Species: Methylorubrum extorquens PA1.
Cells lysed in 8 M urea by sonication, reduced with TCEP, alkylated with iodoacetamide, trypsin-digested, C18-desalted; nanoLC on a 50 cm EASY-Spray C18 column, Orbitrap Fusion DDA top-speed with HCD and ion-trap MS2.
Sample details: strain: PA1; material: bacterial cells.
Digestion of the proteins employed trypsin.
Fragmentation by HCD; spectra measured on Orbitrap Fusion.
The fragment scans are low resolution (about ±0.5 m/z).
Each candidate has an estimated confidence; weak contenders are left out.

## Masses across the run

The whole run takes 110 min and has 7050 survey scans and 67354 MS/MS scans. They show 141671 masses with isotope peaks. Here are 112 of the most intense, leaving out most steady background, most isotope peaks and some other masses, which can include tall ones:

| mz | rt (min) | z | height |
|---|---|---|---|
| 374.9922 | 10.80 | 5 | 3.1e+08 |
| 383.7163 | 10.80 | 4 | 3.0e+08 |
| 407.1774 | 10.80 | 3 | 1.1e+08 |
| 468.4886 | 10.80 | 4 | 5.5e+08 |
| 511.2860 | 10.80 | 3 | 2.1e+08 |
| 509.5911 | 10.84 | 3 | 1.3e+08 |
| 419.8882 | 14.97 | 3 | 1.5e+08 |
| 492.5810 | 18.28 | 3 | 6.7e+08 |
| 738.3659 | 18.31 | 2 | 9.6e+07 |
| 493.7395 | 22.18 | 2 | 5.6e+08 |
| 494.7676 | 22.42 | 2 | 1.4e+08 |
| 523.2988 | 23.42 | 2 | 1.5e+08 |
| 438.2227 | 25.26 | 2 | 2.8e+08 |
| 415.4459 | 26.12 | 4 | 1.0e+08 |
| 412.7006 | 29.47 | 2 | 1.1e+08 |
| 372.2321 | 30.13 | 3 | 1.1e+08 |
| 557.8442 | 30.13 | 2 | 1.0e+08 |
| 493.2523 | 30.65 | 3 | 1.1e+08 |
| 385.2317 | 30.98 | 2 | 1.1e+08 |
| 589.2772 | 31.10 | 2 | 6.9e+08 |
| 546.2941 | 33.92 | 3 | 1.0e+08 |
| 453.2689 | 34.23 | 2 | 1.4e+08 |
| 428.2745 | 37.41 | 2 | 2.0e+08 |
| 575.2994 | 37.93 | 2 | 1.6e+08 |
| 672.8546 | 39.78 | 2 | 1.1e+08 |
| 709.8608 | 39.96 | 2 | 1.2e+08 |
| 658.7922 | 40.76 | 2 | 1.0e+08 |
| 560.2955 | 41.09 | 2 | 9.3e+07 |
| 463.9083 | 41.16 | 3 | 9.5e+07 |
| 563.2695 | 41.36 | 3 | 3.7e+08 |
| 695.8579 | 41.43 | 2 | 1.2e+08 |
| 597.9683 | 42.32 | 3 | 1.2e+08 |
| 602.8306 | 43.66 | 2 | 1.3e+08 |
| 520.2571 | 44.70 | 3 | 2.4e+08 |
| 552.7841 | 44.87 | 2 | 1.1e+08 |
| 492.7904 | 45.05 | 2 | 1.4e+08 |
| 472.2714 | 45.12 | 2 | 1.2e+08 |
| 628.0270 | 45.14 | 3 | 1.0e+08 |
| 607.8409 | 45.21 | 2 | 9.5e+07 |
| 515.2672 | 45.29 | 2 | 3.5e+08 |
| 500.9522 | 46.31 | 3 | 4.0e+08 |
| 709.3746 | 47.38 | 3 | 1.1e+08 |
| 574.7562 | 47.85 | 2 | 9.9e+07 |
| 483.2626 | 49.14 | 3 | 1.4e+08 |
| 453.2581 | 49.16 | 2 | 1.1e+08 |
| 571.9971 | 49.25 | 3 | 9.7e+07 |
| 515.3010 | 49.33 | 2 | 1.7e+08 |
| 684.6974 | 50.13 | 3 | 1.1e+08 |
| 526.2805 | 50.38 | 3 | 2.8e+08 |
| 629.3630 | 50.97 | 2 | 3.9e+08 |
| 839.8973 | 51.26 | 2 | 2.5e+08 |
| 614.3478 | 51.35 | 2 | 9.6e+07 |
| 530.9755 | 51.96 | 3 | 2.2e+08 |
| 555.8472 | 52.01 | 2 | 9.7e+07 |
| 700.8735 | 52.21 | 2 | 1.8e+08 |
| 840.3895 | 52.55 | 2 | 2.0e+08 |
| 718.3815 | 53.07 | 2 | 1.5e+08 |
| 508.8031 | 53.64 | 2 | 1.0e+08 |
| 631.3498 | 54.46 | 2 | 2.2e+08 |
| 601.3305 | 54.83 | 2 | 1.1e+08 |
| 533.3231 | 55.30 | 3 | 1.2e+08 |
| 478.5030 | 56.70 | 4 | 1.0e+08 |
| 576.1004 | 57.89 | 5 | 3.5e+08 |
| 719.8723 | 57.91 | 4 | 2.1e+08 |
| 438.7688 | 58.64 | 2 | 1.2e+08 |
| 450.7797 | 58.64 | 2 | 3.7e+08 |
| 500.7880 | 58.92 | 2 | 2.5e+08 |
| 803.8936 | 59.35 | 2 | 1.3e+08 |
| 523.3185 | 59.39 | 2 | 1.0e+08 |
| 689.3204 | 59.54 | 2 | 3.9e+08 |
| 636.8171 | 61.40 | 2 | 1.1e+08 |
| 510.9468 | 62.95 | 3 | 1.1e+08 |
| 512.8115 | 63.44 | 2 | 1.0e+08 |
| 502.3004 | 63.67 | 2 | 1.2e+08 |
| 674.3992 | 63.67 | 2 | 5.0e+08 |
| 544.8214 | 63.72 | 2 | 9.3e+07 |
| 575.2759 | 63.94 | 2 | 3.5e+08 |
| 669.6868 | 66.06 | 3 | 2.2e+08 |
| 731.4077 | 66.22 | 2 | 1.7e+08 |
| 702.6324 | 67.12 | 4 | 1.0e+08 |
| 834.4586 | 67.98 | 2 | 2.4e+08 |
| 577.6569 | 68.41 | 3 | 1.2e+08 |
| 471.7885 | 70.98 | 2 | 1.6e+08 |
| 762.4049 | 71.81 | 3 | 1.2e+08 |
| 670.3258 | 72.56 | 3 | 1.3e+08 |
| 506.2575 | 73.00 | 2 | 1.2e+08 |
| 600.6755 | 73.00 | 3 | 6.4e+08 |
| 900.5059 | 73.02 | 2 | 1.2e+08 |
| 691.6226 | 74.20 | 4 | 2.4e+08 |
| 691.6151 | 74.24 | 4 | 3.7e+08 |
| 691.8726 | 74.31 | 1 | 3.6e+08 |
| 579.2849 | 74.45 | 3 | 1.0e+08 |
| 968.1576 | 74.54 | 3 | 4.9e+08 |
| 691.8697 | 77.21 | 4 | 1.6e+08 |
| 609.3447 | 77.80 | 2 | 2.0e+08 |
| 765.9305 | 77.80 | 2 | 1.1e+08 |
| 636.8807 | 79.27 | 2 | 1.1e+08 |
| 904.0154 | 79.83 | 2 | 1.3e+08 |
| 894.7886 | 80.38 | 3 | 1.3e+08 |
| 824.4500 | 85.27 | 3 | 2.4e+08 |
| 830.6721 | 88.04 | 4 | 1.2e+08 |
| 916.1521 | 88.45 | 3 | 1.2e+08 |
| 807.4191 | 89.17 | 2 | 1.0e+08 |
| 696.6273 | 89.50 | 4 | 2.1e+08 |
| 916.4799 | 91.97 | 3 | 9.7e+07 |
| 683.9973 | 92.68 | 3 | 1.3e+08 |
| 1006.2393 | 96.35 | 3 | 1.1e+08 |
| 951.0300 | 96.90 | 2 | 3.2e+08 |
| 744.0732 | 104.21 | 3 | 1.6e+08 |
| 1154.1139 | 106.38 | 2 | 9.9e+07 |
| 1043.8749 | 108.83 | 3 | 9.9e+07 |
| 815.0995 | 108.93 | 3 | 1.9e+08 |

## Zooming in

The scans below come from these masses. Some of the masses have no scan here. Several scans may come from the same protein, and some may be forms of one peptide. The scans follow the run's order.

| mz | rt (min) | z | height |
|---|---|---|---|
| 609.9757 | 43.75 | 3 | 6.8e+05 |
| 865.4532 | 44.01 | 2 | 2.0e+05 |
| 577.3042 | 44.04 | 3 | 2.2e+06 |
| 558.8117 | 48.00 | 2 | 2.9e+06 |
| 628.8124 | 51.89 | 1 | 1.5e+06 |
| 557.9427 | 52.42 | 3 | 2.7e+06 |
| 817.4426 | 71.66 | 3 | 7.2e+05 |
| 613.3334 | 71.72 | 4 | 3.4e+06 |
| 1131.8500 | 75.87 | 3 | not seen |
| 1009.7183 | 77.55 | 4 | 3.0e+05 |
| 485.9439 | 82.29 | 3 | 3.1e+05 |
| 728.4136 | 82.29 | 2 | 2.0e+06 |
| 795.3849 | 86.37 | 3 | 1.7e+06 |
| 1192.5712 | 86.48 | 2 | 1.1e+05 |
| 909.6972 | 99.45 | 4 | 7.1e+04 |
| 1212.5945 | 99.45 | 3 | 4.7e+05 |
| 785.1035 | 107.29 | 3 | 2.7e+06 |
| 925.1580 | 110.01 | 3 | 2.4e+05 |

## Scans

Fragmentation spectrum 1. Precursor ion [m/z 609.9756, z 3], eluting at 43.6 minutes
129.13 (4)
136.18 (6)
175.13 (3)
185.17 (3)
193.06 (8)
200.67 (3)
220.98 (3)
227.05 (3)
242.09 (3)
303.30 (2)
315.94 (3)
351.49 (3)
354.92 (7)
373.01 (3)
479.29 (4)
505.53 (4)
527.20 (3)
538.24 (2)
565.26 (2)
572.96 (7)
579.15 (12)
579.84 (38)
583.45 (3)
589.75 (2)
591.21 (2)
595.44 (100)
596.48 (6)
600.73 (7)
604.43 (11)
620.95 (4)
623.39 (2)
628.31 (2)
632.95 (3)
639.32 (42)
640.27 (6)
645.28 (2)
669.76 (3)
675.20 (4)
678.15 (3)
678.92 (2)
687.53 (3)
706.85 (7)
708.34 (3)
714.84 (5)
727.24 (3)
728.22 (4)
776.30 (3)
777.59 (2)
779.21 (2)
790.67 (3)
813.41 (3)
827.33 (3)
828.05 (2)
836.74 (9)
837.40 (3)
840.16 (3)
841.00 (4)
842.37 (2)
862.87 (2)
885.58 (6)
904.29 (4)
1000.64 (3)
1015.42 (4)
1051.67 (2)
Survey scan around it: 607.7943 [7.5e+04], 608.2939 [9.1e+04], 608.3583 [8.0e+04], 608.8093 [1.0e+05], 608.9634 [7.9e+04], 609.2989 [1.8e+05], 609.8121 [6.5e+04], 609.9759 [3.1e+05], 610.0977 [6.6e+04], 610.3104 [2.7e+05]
Shortlist:
1. RGFYDYRGETPIPTR (confidence 0.99)
Annotation: 175.13 y1; 583.45 y5; 813.41 y7; 595.44 y10++; 836.74 y14++; 639.32 b5; 1015.42 b8; 572.96 b9++; 623.39 b10++; 129.13 a1; 604.43 precursor-H2O+++; 136.18 Y immonium; 640.27 b5 iso1

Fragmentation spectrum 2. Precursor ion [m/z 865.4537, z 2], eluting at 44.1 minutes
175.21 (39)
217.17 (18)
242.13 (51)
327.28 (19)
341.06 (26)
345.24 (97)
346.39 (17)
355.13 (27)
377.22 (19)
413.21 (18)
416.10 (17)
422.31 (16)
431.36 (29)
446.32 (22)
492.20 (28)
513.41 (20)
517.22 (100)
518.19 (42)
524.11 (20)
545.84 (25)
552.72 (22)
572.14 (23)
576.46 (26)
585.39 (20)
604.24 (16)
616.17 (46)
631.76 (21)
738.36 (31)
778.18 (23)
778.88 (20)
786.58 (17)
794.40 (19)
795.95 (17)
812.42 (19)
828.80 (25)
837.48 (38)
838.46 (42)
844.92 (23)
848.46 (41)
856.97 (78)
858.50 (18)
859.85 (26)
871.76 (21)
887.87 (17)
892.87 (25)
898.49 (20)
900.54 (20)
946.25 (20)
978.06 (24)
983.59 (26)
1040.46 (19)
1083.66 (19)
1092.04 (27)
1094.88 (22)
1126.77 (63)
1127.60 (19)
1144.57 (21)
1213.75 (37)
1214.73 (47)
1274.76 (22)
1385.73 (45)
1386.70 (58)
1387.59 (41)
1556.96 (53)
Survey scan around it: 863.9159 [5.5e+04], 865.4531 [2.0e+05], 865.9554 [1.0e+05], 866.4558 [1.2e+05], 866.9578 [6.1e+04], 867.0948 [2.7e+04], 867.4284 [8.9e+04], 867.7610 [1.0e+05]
Shortlist:
1. AAVVVFPGSNRDGDVAR (confidence 0.99)
Annotation: 175.21 y1; 345.24 y3; 517.22 y5; 524.11 y10++; 794.40 y15++; 242.13 b3; 341.06 b4; 1213.75 b12; 1385.73 b14; 327.28 y3-H2O; 422.31 b5-H2O; 518.19 y5 iso1

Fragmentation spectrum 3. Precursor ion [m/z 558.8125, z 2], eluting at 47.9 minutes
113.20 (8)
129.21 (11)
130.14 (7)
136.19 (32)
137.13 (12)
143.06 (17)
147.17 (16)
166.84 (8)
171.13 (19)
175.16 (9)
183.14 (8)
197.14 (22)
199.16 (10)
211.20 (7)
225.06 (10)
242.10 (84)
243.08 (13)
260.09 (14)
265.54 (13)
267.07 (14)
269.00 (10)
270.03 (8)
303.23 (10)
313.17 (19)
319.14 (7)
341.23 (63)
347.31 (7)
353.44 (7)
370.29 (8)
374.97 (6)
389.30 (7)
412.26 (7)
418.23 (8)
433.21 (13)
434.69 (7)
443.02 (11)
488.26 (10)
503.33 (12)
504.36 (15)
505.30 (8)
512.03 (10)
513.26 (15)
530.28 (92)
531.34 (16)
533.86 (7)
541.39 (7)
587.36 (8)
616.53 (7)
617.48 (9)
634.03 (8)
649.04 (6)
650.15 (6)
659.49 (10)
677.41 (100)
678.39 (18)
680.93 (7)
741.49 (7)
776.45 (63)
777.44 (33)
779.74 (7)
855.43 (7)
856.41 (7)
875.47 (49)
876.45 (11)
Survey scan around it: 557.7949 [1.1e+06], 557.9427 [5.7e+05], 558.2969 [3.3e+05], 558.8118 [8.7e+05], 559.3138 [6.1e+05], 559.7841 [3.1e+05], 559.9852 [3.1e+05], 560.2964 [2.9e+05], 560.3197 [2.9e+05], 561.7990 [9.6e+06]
Relative to scan 2, this peptide measures about 613.28 Da lighter. Recurring here: scan 2's b3, b4 and y1.
Shortlist:
1. AAVVVFPGSNR (confidence 0.99)
Annotation: 175.16 y1; 433.21 y4; 530.28 y5; 265.54 y5++; 677.41 y6; 776.45 y7; 875.47 y8; 143.06 b2; 242.10 b3; 341.23 b4; 587.36 b6; 741.49 b8; 513.26 y5-NH3; 313.17 a4; 412.26 a5; 531.34 y5 iso1; 678.39 y6 iso1; 777.44 y7 iso1; 876.45 y8 iso1

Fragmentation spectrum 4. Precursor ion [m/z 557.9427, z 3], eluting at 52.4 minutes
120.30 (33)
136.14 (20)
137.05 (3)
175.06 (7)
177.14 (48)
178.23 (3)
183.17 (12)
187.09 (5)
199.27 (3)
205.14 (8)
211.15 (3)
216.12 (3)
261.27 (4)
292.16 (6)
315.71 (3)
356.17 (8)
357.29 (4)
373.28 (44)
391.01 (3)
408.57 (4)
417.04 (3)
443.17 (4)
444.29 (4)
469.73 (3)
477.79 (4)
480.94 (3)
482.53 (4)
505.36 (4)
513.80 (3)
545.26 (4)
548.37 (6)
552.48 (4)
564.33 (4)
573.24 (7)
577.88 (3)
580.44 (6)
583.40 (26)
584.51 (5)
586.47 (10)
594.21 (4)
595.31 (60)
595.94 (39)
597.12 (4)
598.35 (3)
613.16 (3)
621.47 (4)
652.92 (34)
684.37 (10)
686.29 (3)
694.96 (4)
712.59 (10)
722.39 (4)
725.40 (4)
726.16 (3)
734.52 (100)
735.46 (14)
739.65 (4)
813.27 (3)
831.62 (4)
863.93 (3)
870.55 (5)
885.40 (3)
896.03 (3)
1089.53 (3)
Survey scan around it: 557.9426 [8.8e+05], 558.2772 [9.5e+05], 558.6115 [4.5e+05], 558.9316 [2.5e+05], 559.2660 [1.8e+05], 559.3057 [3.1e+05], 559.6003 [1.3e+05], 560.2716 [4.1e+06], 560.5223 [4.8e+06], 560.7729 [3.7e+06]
Relative to scan 1, this peptide measures about 156.10 Da lighter. Recurring here: that scan's y1, y5 and y10++. Shifted by that mass, divided by the ion's charge: that scan's b10++ to 545.26 (b9++ here).
Shortlist:
1. GFYDYRGETPIPTR (confidence 0.99)
Annotation: 175.06 y1; 373.28 y3; 583.40 y5; 684.37 y6; 870.55 y8; 513.80 y9++; 595.31 y10++; 652.92 y11++; 734.52 y12++; 205.14 b2; 1089.53 b9; 545.26 b9++; 356.17 y3-NH3; 586.47 y10-H2O++; 177.14 a2; 120.30 F immonium; 136.14 Y immonium; 584.51 y5 iso1

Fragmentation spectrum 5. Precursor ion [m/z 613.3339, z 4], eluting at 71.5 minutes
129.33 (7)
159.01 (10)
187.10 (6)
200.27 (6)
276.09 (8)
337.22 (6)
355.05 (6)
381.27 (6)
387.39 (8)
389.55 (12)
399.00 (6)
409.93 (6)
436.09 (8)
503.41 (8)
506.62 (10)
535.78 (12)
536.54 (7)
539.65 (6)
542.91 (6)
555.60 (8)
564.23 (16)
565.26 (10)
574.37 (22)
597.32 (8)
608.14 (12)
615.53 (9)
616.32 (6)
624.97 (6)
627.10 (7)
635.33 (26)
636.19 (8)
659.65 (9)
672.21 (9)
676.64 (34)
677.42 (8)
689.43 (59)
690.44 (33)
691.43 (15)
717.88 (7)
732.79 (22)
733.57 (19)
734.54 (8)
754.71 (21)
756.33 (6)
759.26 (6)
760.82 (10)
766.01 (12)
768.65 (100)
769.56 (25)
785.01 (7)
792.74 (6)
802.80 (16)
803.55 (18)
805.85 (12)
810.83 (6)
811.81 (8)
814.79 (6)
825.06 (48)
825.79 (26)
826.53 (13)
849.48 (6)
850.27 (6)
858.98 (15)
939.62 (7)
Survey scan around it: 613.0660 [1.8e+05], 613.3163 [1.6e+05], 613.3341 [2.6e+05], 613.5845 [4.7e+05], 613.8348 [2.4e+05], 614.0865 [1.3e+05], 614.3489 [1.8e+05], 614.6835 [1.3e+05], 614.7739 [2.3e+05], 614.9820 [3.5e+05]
Shortlist:
1. LNDRDPQRIDAGLALIDANLTR (confidence 0.99)
Annotation: 389.55 y3; 503.41 y4; 574.37 y5; 689.43 y6; 802.80 y7; 672.21 y13++; 676.64 b12++; 768.65 b14++; 825.06 b15++; 597.32 b5-NH3; 200.27 a2; 690.44 y6 iso1

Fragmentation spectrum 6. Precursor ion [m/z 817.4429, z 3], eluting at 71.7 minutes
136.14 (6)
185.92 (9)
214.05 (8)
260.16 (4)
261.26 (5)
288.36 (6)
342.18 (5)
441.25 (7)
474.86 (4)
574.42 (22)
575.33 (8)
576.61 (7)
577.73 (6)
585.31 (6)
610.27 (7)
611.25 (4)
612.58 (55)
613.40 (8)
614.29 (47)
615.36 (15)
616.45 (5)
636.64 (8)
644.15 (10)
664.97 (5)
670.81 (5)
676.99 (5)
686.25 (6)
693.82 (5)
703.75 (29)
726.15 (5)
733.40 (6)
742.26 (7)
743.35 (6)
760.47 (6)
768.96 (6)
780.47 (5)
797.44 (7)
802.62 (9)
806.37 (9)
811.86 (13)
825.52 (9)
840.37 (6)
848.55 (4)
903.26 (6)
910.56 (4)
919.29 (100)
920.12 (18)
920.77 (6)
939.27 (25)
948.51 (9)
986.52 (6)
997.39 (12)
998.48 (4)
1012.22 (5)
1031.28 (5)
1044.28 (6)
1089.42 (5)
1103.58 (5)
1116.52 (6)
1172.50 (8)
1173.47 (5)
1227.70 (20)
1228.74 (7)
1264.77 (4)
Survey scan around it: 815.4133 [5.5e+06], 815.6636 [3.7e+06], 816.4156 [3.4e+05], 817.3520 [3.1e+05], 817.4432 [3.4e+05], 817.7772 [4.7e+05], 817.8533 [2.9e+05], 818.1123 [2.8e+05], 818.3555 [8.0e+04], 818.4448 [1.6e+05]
Shortlist:
1. LNDRDPQRIDAGLALIDANLTR (confidence 0.90)
Annotation: 574.42 y5; 802.62 y7; 986.52 y9; 1227.70 y12; 806.37 y15++; 919.29 y17++; 703.75 y19+++; 612.58 b10++; 939.27 b17++; 644.15 b18-H2O+++; 614.29 b5 or y12++; 811.86 precursor-H2O+++; 575.33 y5 iso1; 1228.74 y12 iso1

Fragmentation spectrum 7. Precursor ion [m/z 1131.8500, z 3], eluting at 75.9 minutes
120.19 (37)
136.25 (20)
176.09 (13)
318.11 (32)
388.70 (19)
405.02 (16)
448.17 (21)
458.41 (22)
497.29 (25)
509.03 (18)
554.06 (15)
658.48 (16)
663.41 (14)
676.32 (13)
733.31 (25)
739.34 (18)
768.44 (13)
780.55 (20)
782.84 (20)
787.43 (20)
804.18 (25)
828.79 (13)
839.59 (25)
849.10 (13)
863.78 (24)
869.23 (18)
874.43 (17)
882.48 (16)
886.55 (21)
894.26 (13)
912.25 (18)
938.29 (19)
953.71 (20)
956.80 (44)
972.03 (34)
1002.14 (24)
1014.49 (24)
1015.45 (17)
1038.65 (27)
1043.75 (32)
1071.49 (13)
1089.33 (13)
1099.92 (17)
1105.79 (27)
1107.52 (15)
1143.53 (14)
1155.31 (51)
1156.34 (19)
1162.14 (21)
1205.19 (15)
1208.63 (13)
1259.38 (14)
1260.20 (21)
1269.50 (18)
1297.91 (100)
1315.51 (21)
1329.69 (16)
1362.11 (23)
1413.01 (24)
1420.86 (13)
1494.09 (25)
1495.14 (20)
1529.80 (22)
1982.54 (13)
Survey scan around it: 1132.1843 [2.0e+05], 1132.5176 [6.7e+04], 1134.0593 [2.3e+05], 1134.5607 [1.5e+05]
Shortlist:
1. FTSAYTEGQVIDVC[Carbamidomethyl]VAHGEGNYFADSETIGR (confidence 0.85)
Annotation: 1329.69 y12; 912.25 y17++; 733.31 y20+++; 1155.31 y21++; 1205.19 y22++; 1269.50 y23++; 1297.91 y24++; 1362.11 y25++; 1413.01 y26++; 1494.09 y27++; 1529.80 y28++; 1260.20 y23-H2O++; 318.11 b3-H2O; 120.19 F immonium; 136.25 Y immonium

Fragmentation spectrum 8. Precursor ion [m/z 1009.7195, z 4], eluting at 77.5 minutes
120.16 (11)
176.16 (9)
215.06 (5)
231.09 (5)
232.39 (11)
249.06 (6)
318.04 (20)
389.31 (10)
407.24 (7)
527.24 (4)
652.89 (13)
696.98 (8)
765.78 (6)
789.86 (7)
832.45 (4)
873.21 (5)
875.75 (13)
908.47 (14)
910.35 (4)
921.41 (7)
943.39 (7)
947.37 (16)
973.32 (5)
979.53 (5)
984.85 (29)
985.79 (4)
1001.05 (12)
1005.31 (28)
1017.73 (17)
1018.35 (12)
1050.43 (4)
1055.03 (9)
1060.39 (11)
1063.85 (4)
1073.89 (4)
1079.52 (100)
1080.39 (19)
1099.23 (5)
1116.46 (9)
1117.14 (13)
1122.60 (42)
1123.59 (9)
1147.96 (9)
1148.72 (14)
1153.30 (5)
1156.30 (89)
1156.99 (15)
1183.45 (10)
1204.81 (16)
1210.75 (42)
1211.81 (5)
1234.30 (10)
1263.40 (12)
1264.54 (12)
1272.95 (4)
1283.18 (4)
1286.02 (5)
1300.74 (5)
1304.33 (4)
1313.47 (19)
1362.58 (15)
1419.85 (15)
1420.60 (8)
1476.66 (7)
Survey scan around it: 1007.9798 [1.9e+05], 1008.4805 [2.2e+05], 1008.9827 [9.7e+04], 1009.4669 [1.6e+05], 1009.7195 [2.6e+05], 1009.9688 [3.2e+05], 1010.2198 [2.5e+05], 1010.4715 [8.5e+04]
Shortlist:
1. FTSAYTEGQVIDVC[Carbamidomethyl]VAHGEGN[Deamidated]YFADSETIGRLEGEGR (confidence 0.65)
2. FTSAYTEGQVIDVC[Carbamidomethyl]VAHGEGNYFADSETIGRLEGEGR selected as M+1 (confidence 0.20)
Annotation (top candidate): 232.39 y2; 1079.52 y20++; 1147.96 y21++; 765.78 y21+++; 1183.45 y22++; 1313.47 y24++; 875.75 y24+++; 1362.58 y25++; 947.37 y26+++; 1476.66 y27++; 984.85 y27+++; 1122.60 y31+++; 1156.30 y32+++; 1210.75 y33+++; 1234.30 y34+++; 249.06 b2; 407.24 b4; 215.06 y2-NH3; 231.09 b2-H2O; 318.04 b3-H2O; 389.31 b4-H2O; 1300.74 b24-H2O++; 1005.31 precursor-H2O++++; 120.16 F immonium

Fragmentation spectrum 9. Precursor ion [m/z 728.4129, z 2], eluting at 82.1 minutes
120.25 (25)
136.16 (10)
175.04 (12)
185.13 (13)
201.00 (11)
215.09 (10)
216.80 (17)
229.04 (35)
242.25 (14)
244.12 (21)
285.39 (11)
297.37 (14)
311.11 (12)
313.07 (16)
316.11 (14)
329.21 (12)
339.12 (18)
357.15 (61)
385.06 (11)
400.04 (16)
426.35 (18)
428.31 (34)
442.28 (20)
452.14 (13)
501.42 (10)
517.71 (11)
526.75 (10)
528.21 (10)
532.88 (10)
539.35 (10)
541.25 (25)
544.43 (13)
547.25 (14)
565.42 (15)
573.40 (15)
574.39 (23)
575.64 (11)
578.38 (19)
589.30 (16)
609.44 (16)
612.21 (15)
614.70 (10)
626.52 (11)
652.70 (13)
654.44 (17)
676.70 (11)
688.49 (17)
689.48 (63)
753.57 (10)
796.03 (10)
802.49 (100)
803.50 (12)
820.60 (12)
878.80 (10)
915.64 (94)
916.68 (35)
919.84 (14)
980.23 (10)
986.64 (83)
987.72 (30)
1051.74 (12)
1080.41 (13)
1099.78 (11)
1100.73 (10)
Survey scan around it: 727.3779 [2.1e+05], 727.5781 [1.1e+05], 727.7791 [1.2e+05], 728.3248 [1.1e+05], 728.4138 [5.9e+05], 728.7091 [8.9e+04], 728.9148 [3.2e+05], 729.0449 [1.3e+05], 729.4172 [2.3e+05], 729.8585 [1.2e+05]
Against scan 5, this peptide measures about 994.50 Da lighter. The peaks in common include scan 5's y5, y6 and y7.
Shortlist:
1. IDAGLALIDANLTR (confidence 0.99)
Annotation: 175.04 y1; 574.39 y5; 689.48 y6; 802.49 y7; 915.64 y8; 986.64 y9; 1099.78 y10; 614.70 y12++; 229.04 b2; 357.15 b4; 541.25 b6; 654.44 b7; 339.12 b4-H2O; 329.21 a4; 442.28 a5; 803.50 y7 iso1; 916.68 y8 iso1; 987.72 y9 iso1

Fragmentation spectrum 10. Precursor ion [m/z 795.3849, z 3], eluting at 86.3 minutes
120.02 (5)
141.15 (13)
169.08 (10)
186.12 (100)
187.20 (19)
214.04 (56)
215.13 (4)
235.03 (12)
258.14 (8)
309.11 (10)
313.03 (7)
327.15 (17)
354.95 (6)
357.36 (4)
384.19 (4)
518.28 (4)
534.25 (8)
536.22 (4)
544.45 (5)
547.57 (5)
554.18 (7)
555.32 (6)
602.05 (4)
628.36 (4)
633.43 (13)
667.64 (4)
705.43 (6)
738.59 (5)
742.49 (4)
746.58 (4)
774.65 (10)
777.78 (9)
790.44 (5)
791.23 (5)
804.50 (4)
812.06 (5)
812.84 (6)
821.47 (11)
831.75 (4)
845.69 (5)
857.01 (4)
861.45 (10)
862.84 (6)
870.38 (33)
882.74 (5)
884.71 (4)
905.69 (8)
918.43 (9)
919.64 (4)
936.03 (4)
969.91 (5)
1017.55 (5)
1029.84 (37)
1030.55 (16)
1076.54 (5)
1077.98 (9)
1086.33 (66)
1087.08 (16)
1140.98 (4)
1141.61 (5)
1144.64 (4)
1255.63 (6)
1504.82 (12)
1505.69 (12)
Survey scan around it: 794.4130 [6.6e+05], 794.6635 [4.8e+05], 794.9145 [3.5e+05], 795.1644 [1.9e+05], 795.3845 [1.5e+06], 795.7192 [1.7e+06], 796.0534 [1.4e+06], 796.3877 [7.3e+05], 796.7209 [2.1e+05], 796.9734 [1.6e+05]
Shortlist:
1. NVLGMMPHPENFVDGLVGGTDGK (confidence 0.99)
Annotation: 534.25 y6; 633.43 y7; 746.58 y8; 918.43 y10; 1017.55 y11; 1504.82 y15; 821.47 y16++; 870.38 y17++; 1029.84 y20++; 1086.33 y21++; 214.04 b2; 327.15 b3; 384.19 b4; 258.14 b5++; 309.11 b3-H2O; 628.36 b6-H2O; 186.12 a2 or y2-H2O; 120.02 F immonium; 1505.69 y15 iso1

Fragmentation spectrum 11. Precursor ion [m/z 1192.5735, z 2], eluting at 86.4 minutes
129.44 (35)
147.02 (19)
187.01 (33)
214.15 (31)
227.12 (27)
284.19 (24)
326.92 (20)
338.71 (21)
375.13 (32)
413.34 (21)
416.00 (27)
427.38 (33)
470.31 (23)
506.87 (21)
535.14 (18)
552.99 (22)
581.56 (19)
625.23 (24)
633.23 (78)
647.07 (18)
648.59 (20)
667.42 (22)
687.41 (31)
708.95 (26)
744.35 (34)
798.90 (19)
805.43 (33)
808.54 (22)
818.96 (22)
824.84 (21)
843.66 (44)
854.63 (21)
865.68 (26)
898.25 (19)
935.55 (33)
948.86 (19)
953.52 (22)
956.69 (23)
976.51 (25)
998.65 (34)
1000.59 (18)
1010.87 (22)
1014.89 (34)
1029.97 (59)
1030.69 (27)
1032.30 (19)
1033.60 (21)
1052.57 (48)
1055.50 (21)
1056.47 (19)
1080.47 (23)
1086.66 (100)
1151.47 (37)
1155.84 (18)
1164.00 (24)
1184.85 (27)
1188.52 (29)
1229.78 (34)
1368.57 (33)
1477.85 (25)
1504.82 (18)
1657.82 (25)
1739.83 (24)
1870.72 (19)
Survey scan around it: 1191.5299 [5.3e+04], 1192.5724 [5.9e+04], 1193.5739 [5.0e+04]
Same neutral mass as scan 10, in a different charge state and at about the same time. Shared peaks include scan 10's b2, y7, y15 and y20++.
Shortlist:
1. NVLGMMPHPENFVDGLVGGTDGK (confidence 0.90)
Annotation: 147.02 y1; 633.23 y7; 1504.82 y15; 935.55 y18++; 1029.97 y20++; 214.15 b2; 1033.60 b20++; 1000.59 y11-NH3

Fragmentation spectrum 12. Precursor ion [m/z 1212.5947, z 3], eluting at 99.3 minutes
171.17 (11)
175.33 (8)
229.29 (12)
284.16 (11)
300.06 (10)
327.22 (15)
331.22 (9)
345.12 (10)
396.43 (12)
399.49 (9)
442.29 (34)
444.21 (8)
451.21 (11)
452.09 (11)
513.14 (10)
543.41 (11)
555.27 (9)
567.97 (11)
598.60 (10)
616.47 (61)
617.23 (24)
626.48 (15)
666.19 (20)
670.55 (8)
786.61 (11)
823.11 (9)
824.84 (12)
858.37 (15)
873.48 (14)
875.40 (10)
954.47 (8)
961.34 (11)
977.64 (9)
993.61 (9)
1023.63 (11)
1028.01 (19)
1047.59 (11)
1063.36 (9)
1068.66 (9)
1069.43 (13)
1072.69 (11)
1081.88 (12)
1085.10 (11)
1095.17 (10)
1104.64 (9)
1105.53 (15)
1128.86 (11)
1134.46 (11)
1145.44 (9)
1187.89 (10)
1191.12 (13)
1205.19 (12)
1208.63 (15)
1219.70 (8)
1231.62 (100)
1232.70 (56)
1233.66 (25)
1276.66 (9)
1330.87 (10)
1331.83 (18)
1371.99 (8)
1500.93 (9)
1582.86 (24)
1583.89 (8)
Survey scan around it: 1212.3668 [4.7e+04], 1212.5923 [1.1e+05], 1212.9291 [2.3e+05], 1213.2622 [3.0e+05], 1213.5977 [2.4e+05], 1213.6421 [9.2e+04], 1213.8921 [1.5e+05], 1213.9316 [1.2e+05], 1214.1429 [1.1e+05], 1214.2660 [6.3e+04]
Shortlist:
1. SGAEVVSVWHADTELPAGTDLAVVPGGFSYGDYLR (confidence 0.90)
Annotation: 175.33 y1; 451.21 y3; 786.61 y6; 873.48 y7; 1134.46 y10; 567.97 y10++; 1231.62 y11; 616.47 y11++; 1330.87 y12; 1500.93 y14; 1028.01 y20++; 345.12 b4; 444.21 b5; 543.41 b6; 670.55 b13++; 875.40 b17++; 954.47 b19++; 1068.66 b21++; 327.22 b4-H2O; 1105.53 b11-H2O; 1095.17 b22-H2O++; 1232.70 y11 iso1

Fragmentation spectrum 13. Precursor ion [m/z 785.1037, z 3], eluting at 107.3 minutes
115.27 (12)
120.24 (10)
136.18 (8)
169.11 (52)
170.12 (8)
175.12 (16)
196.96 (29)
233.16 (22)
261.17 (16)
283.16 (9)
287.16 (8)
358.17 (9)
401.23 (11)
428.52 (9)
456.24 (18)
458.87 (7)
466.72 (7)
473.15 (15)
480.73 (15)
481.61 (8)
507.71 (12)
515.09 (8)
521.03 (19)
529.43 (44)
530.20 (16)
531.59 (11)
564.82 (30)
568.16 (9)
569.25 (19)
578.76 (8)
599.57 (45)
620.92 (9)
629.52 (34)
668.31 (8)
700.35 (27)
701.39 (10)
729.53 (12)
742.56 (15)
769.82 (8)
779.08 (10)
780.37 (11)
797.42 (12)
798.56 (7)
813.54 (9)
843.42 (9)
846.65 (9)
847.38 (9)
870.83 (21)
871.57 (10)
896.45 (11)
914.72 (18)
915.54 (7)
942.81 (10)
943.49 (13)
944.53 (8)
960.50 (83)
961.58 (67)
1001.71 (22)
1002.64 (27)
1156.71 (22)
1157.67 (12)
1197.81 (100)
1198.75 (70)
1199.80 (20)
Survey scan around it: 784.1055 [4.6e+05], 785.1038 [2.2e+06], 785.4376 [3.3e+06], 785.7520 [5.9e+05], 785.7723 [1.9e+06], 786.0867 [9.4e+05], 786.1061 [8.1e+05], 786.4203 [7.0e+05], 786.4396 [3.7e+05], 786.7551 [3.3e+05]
Shortlist:
1. FIGIHFMNPVPVMQLVELIR (confidence 0.99)
Annotation: 175.12 y1; 401.23 y3; 629.52 y5; 870.83 y7; 1001.71 y8; 1197.81 y10; 599.57 y10++; 261.17 b2; 846.65 b7; 960.50 b8; 529.43 b9++; 1156.71 b10; 578.76 b10++; 943.49 b8-NH3; 233.16 a2; 742.56 y6 or b13++; 120.24 F immonium; 944.53 b8-NH3 iso1; 1157.67 b10 iso1; 1198.75 y10 iso1

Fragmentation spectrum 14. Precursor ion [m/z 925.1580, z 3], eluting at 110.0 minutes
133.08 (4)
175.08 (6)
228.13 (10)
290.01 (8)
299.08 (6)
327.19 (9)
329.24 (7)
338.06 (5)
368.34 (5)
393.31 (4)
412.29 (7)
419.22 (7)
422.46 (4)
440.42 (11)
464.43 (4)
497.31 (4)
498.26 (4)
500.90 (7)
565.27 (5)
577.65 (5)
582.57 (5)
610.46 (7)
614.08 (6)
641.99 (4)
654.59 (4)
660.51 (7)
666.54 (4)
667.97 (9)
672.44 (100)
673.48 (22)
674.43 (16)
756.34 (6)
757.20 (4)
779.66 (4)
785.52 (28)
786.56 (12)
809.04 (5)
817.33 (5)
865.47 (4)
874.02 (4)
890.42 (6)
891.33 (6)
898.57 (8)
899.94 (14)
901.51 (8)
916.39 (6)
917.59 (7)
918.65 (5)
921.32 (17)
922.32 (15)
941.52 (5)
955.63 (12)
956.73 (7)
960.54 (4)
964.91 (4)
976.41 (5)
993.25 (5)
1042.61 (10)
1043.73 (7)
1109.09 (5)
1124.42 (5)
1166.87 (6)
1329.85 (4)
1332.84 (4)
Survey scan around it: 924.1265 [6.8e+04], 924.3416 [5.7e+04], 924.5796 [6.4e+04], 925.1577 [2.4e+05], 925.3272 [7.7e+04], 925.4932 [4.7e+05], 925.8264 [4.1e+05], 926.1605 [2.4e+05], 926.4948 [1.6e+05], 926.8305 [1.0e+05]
Shortlist:
1. GGLVLGIC[Carbamidomethyl]NGFQILC[Carbamidomethyl]ESGLLPGVLMR (confidence 0.99)
Annotation: 175.08 y1; 419.22 y3; 672.44 y6; 785.52 y7; 393.31 y7++; 898.57 y8; 955.63 y9; 1042.61 y10; 666.54 y12++; 779.66 y14++; 228.13 b3; 327.19 b4; 440.42 b5; 497.31 b6; 610.46 b7; 941.52 b10; 1329.85 b13; 412.29 a5; 673.48 y6 iso1; 786.56 y7 iso1; 956.73 y9 iso1; 1043.73 y10 iso1

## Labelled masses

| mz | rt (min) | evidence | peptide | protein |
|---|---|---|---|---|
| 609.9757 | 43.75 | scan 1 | RGFYDYRGETPIPTR | hbdA |
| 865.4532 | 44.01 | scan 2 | AAVVVFPGSNRDGDVAR | purQ |
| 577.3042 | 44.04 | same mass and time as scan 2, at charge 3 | AAVVVFPGSNRDGDVAR | purQ |
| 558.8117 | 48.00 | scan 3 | AAVVVFPGSNR | purQ |
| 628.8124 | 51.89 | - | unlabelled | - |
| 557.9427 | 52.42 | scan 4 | GFYDYRGETPIPTR | hbdA |
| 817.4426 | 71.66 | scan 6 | LNDRDPQRIDAGLALIDANLTR | hbdA |
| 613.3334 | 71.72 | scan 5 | LNDRDPQRIDAGLALIDANLTR | hbdA |
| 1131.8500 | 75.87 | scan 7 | FTSAYTEGQVIDVC[Carbamidomethyl]VAHGEGNYFADSETIGR | purQ |
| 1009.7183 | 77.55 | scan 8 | FTSAYTEGQVIDVC[Carbamidomethyl]VAHGEGN[Deamidated]YFADSETIGRLEGEGR (uncertain) | purQ |
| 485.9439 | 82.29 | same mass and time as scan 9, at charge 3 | IDAGLALIDANLTR | hbdA |
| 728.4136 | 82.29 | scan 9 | IDAGLALIDANLTR | hbdA |
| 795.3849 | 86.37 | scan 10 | NVLGMMPHPENFVDGLVGGTDGK | purQ |
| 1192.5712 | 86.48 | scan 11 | NVLGMMPHPENFVDGLVGGTDGK | purQ |
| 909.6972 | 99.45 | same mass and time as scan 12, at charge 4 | SGAEVVSVWHADTELPAGTDLAVVPGGFSYGDYLR | purQ |
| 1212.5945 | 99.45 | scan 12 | SGAEVVSVWHADTELPAGTDLAVVPGGFSYGDYLR | purQ |
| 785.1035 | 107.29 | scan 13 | FIGIHFMNPVPVMQLVELIR | hbdA |
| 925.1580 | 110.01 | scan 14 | GGLVLGIC[Carbamidomethyl]NGFQILC[Carbamidomethyl]ESGLLPGVLMR | purQ |

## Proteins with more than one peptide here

- Scans 1, 4, 5, 6, 9 and 13: 5 peptides of 3-hydroxybutyryl-CoA dehydrogenase (hbdA, A0A1P8QWF7, Methylorubrum extorquens). These scans cover residues 33-54, 138-157 and 279-293 of its 293 residues.
- Scans 2, 3, 7, 8, 10, 11, 12 and 14: 7 peptides of Phosphoribosylformylglycinamidine synthase subunit PurQ (purQ, A0A1S1P3A1, Methylorubrum extorquens). These scans cover residues 3-19, 24-58, 79-104, 126-162 and 196-218 of its 226 residues.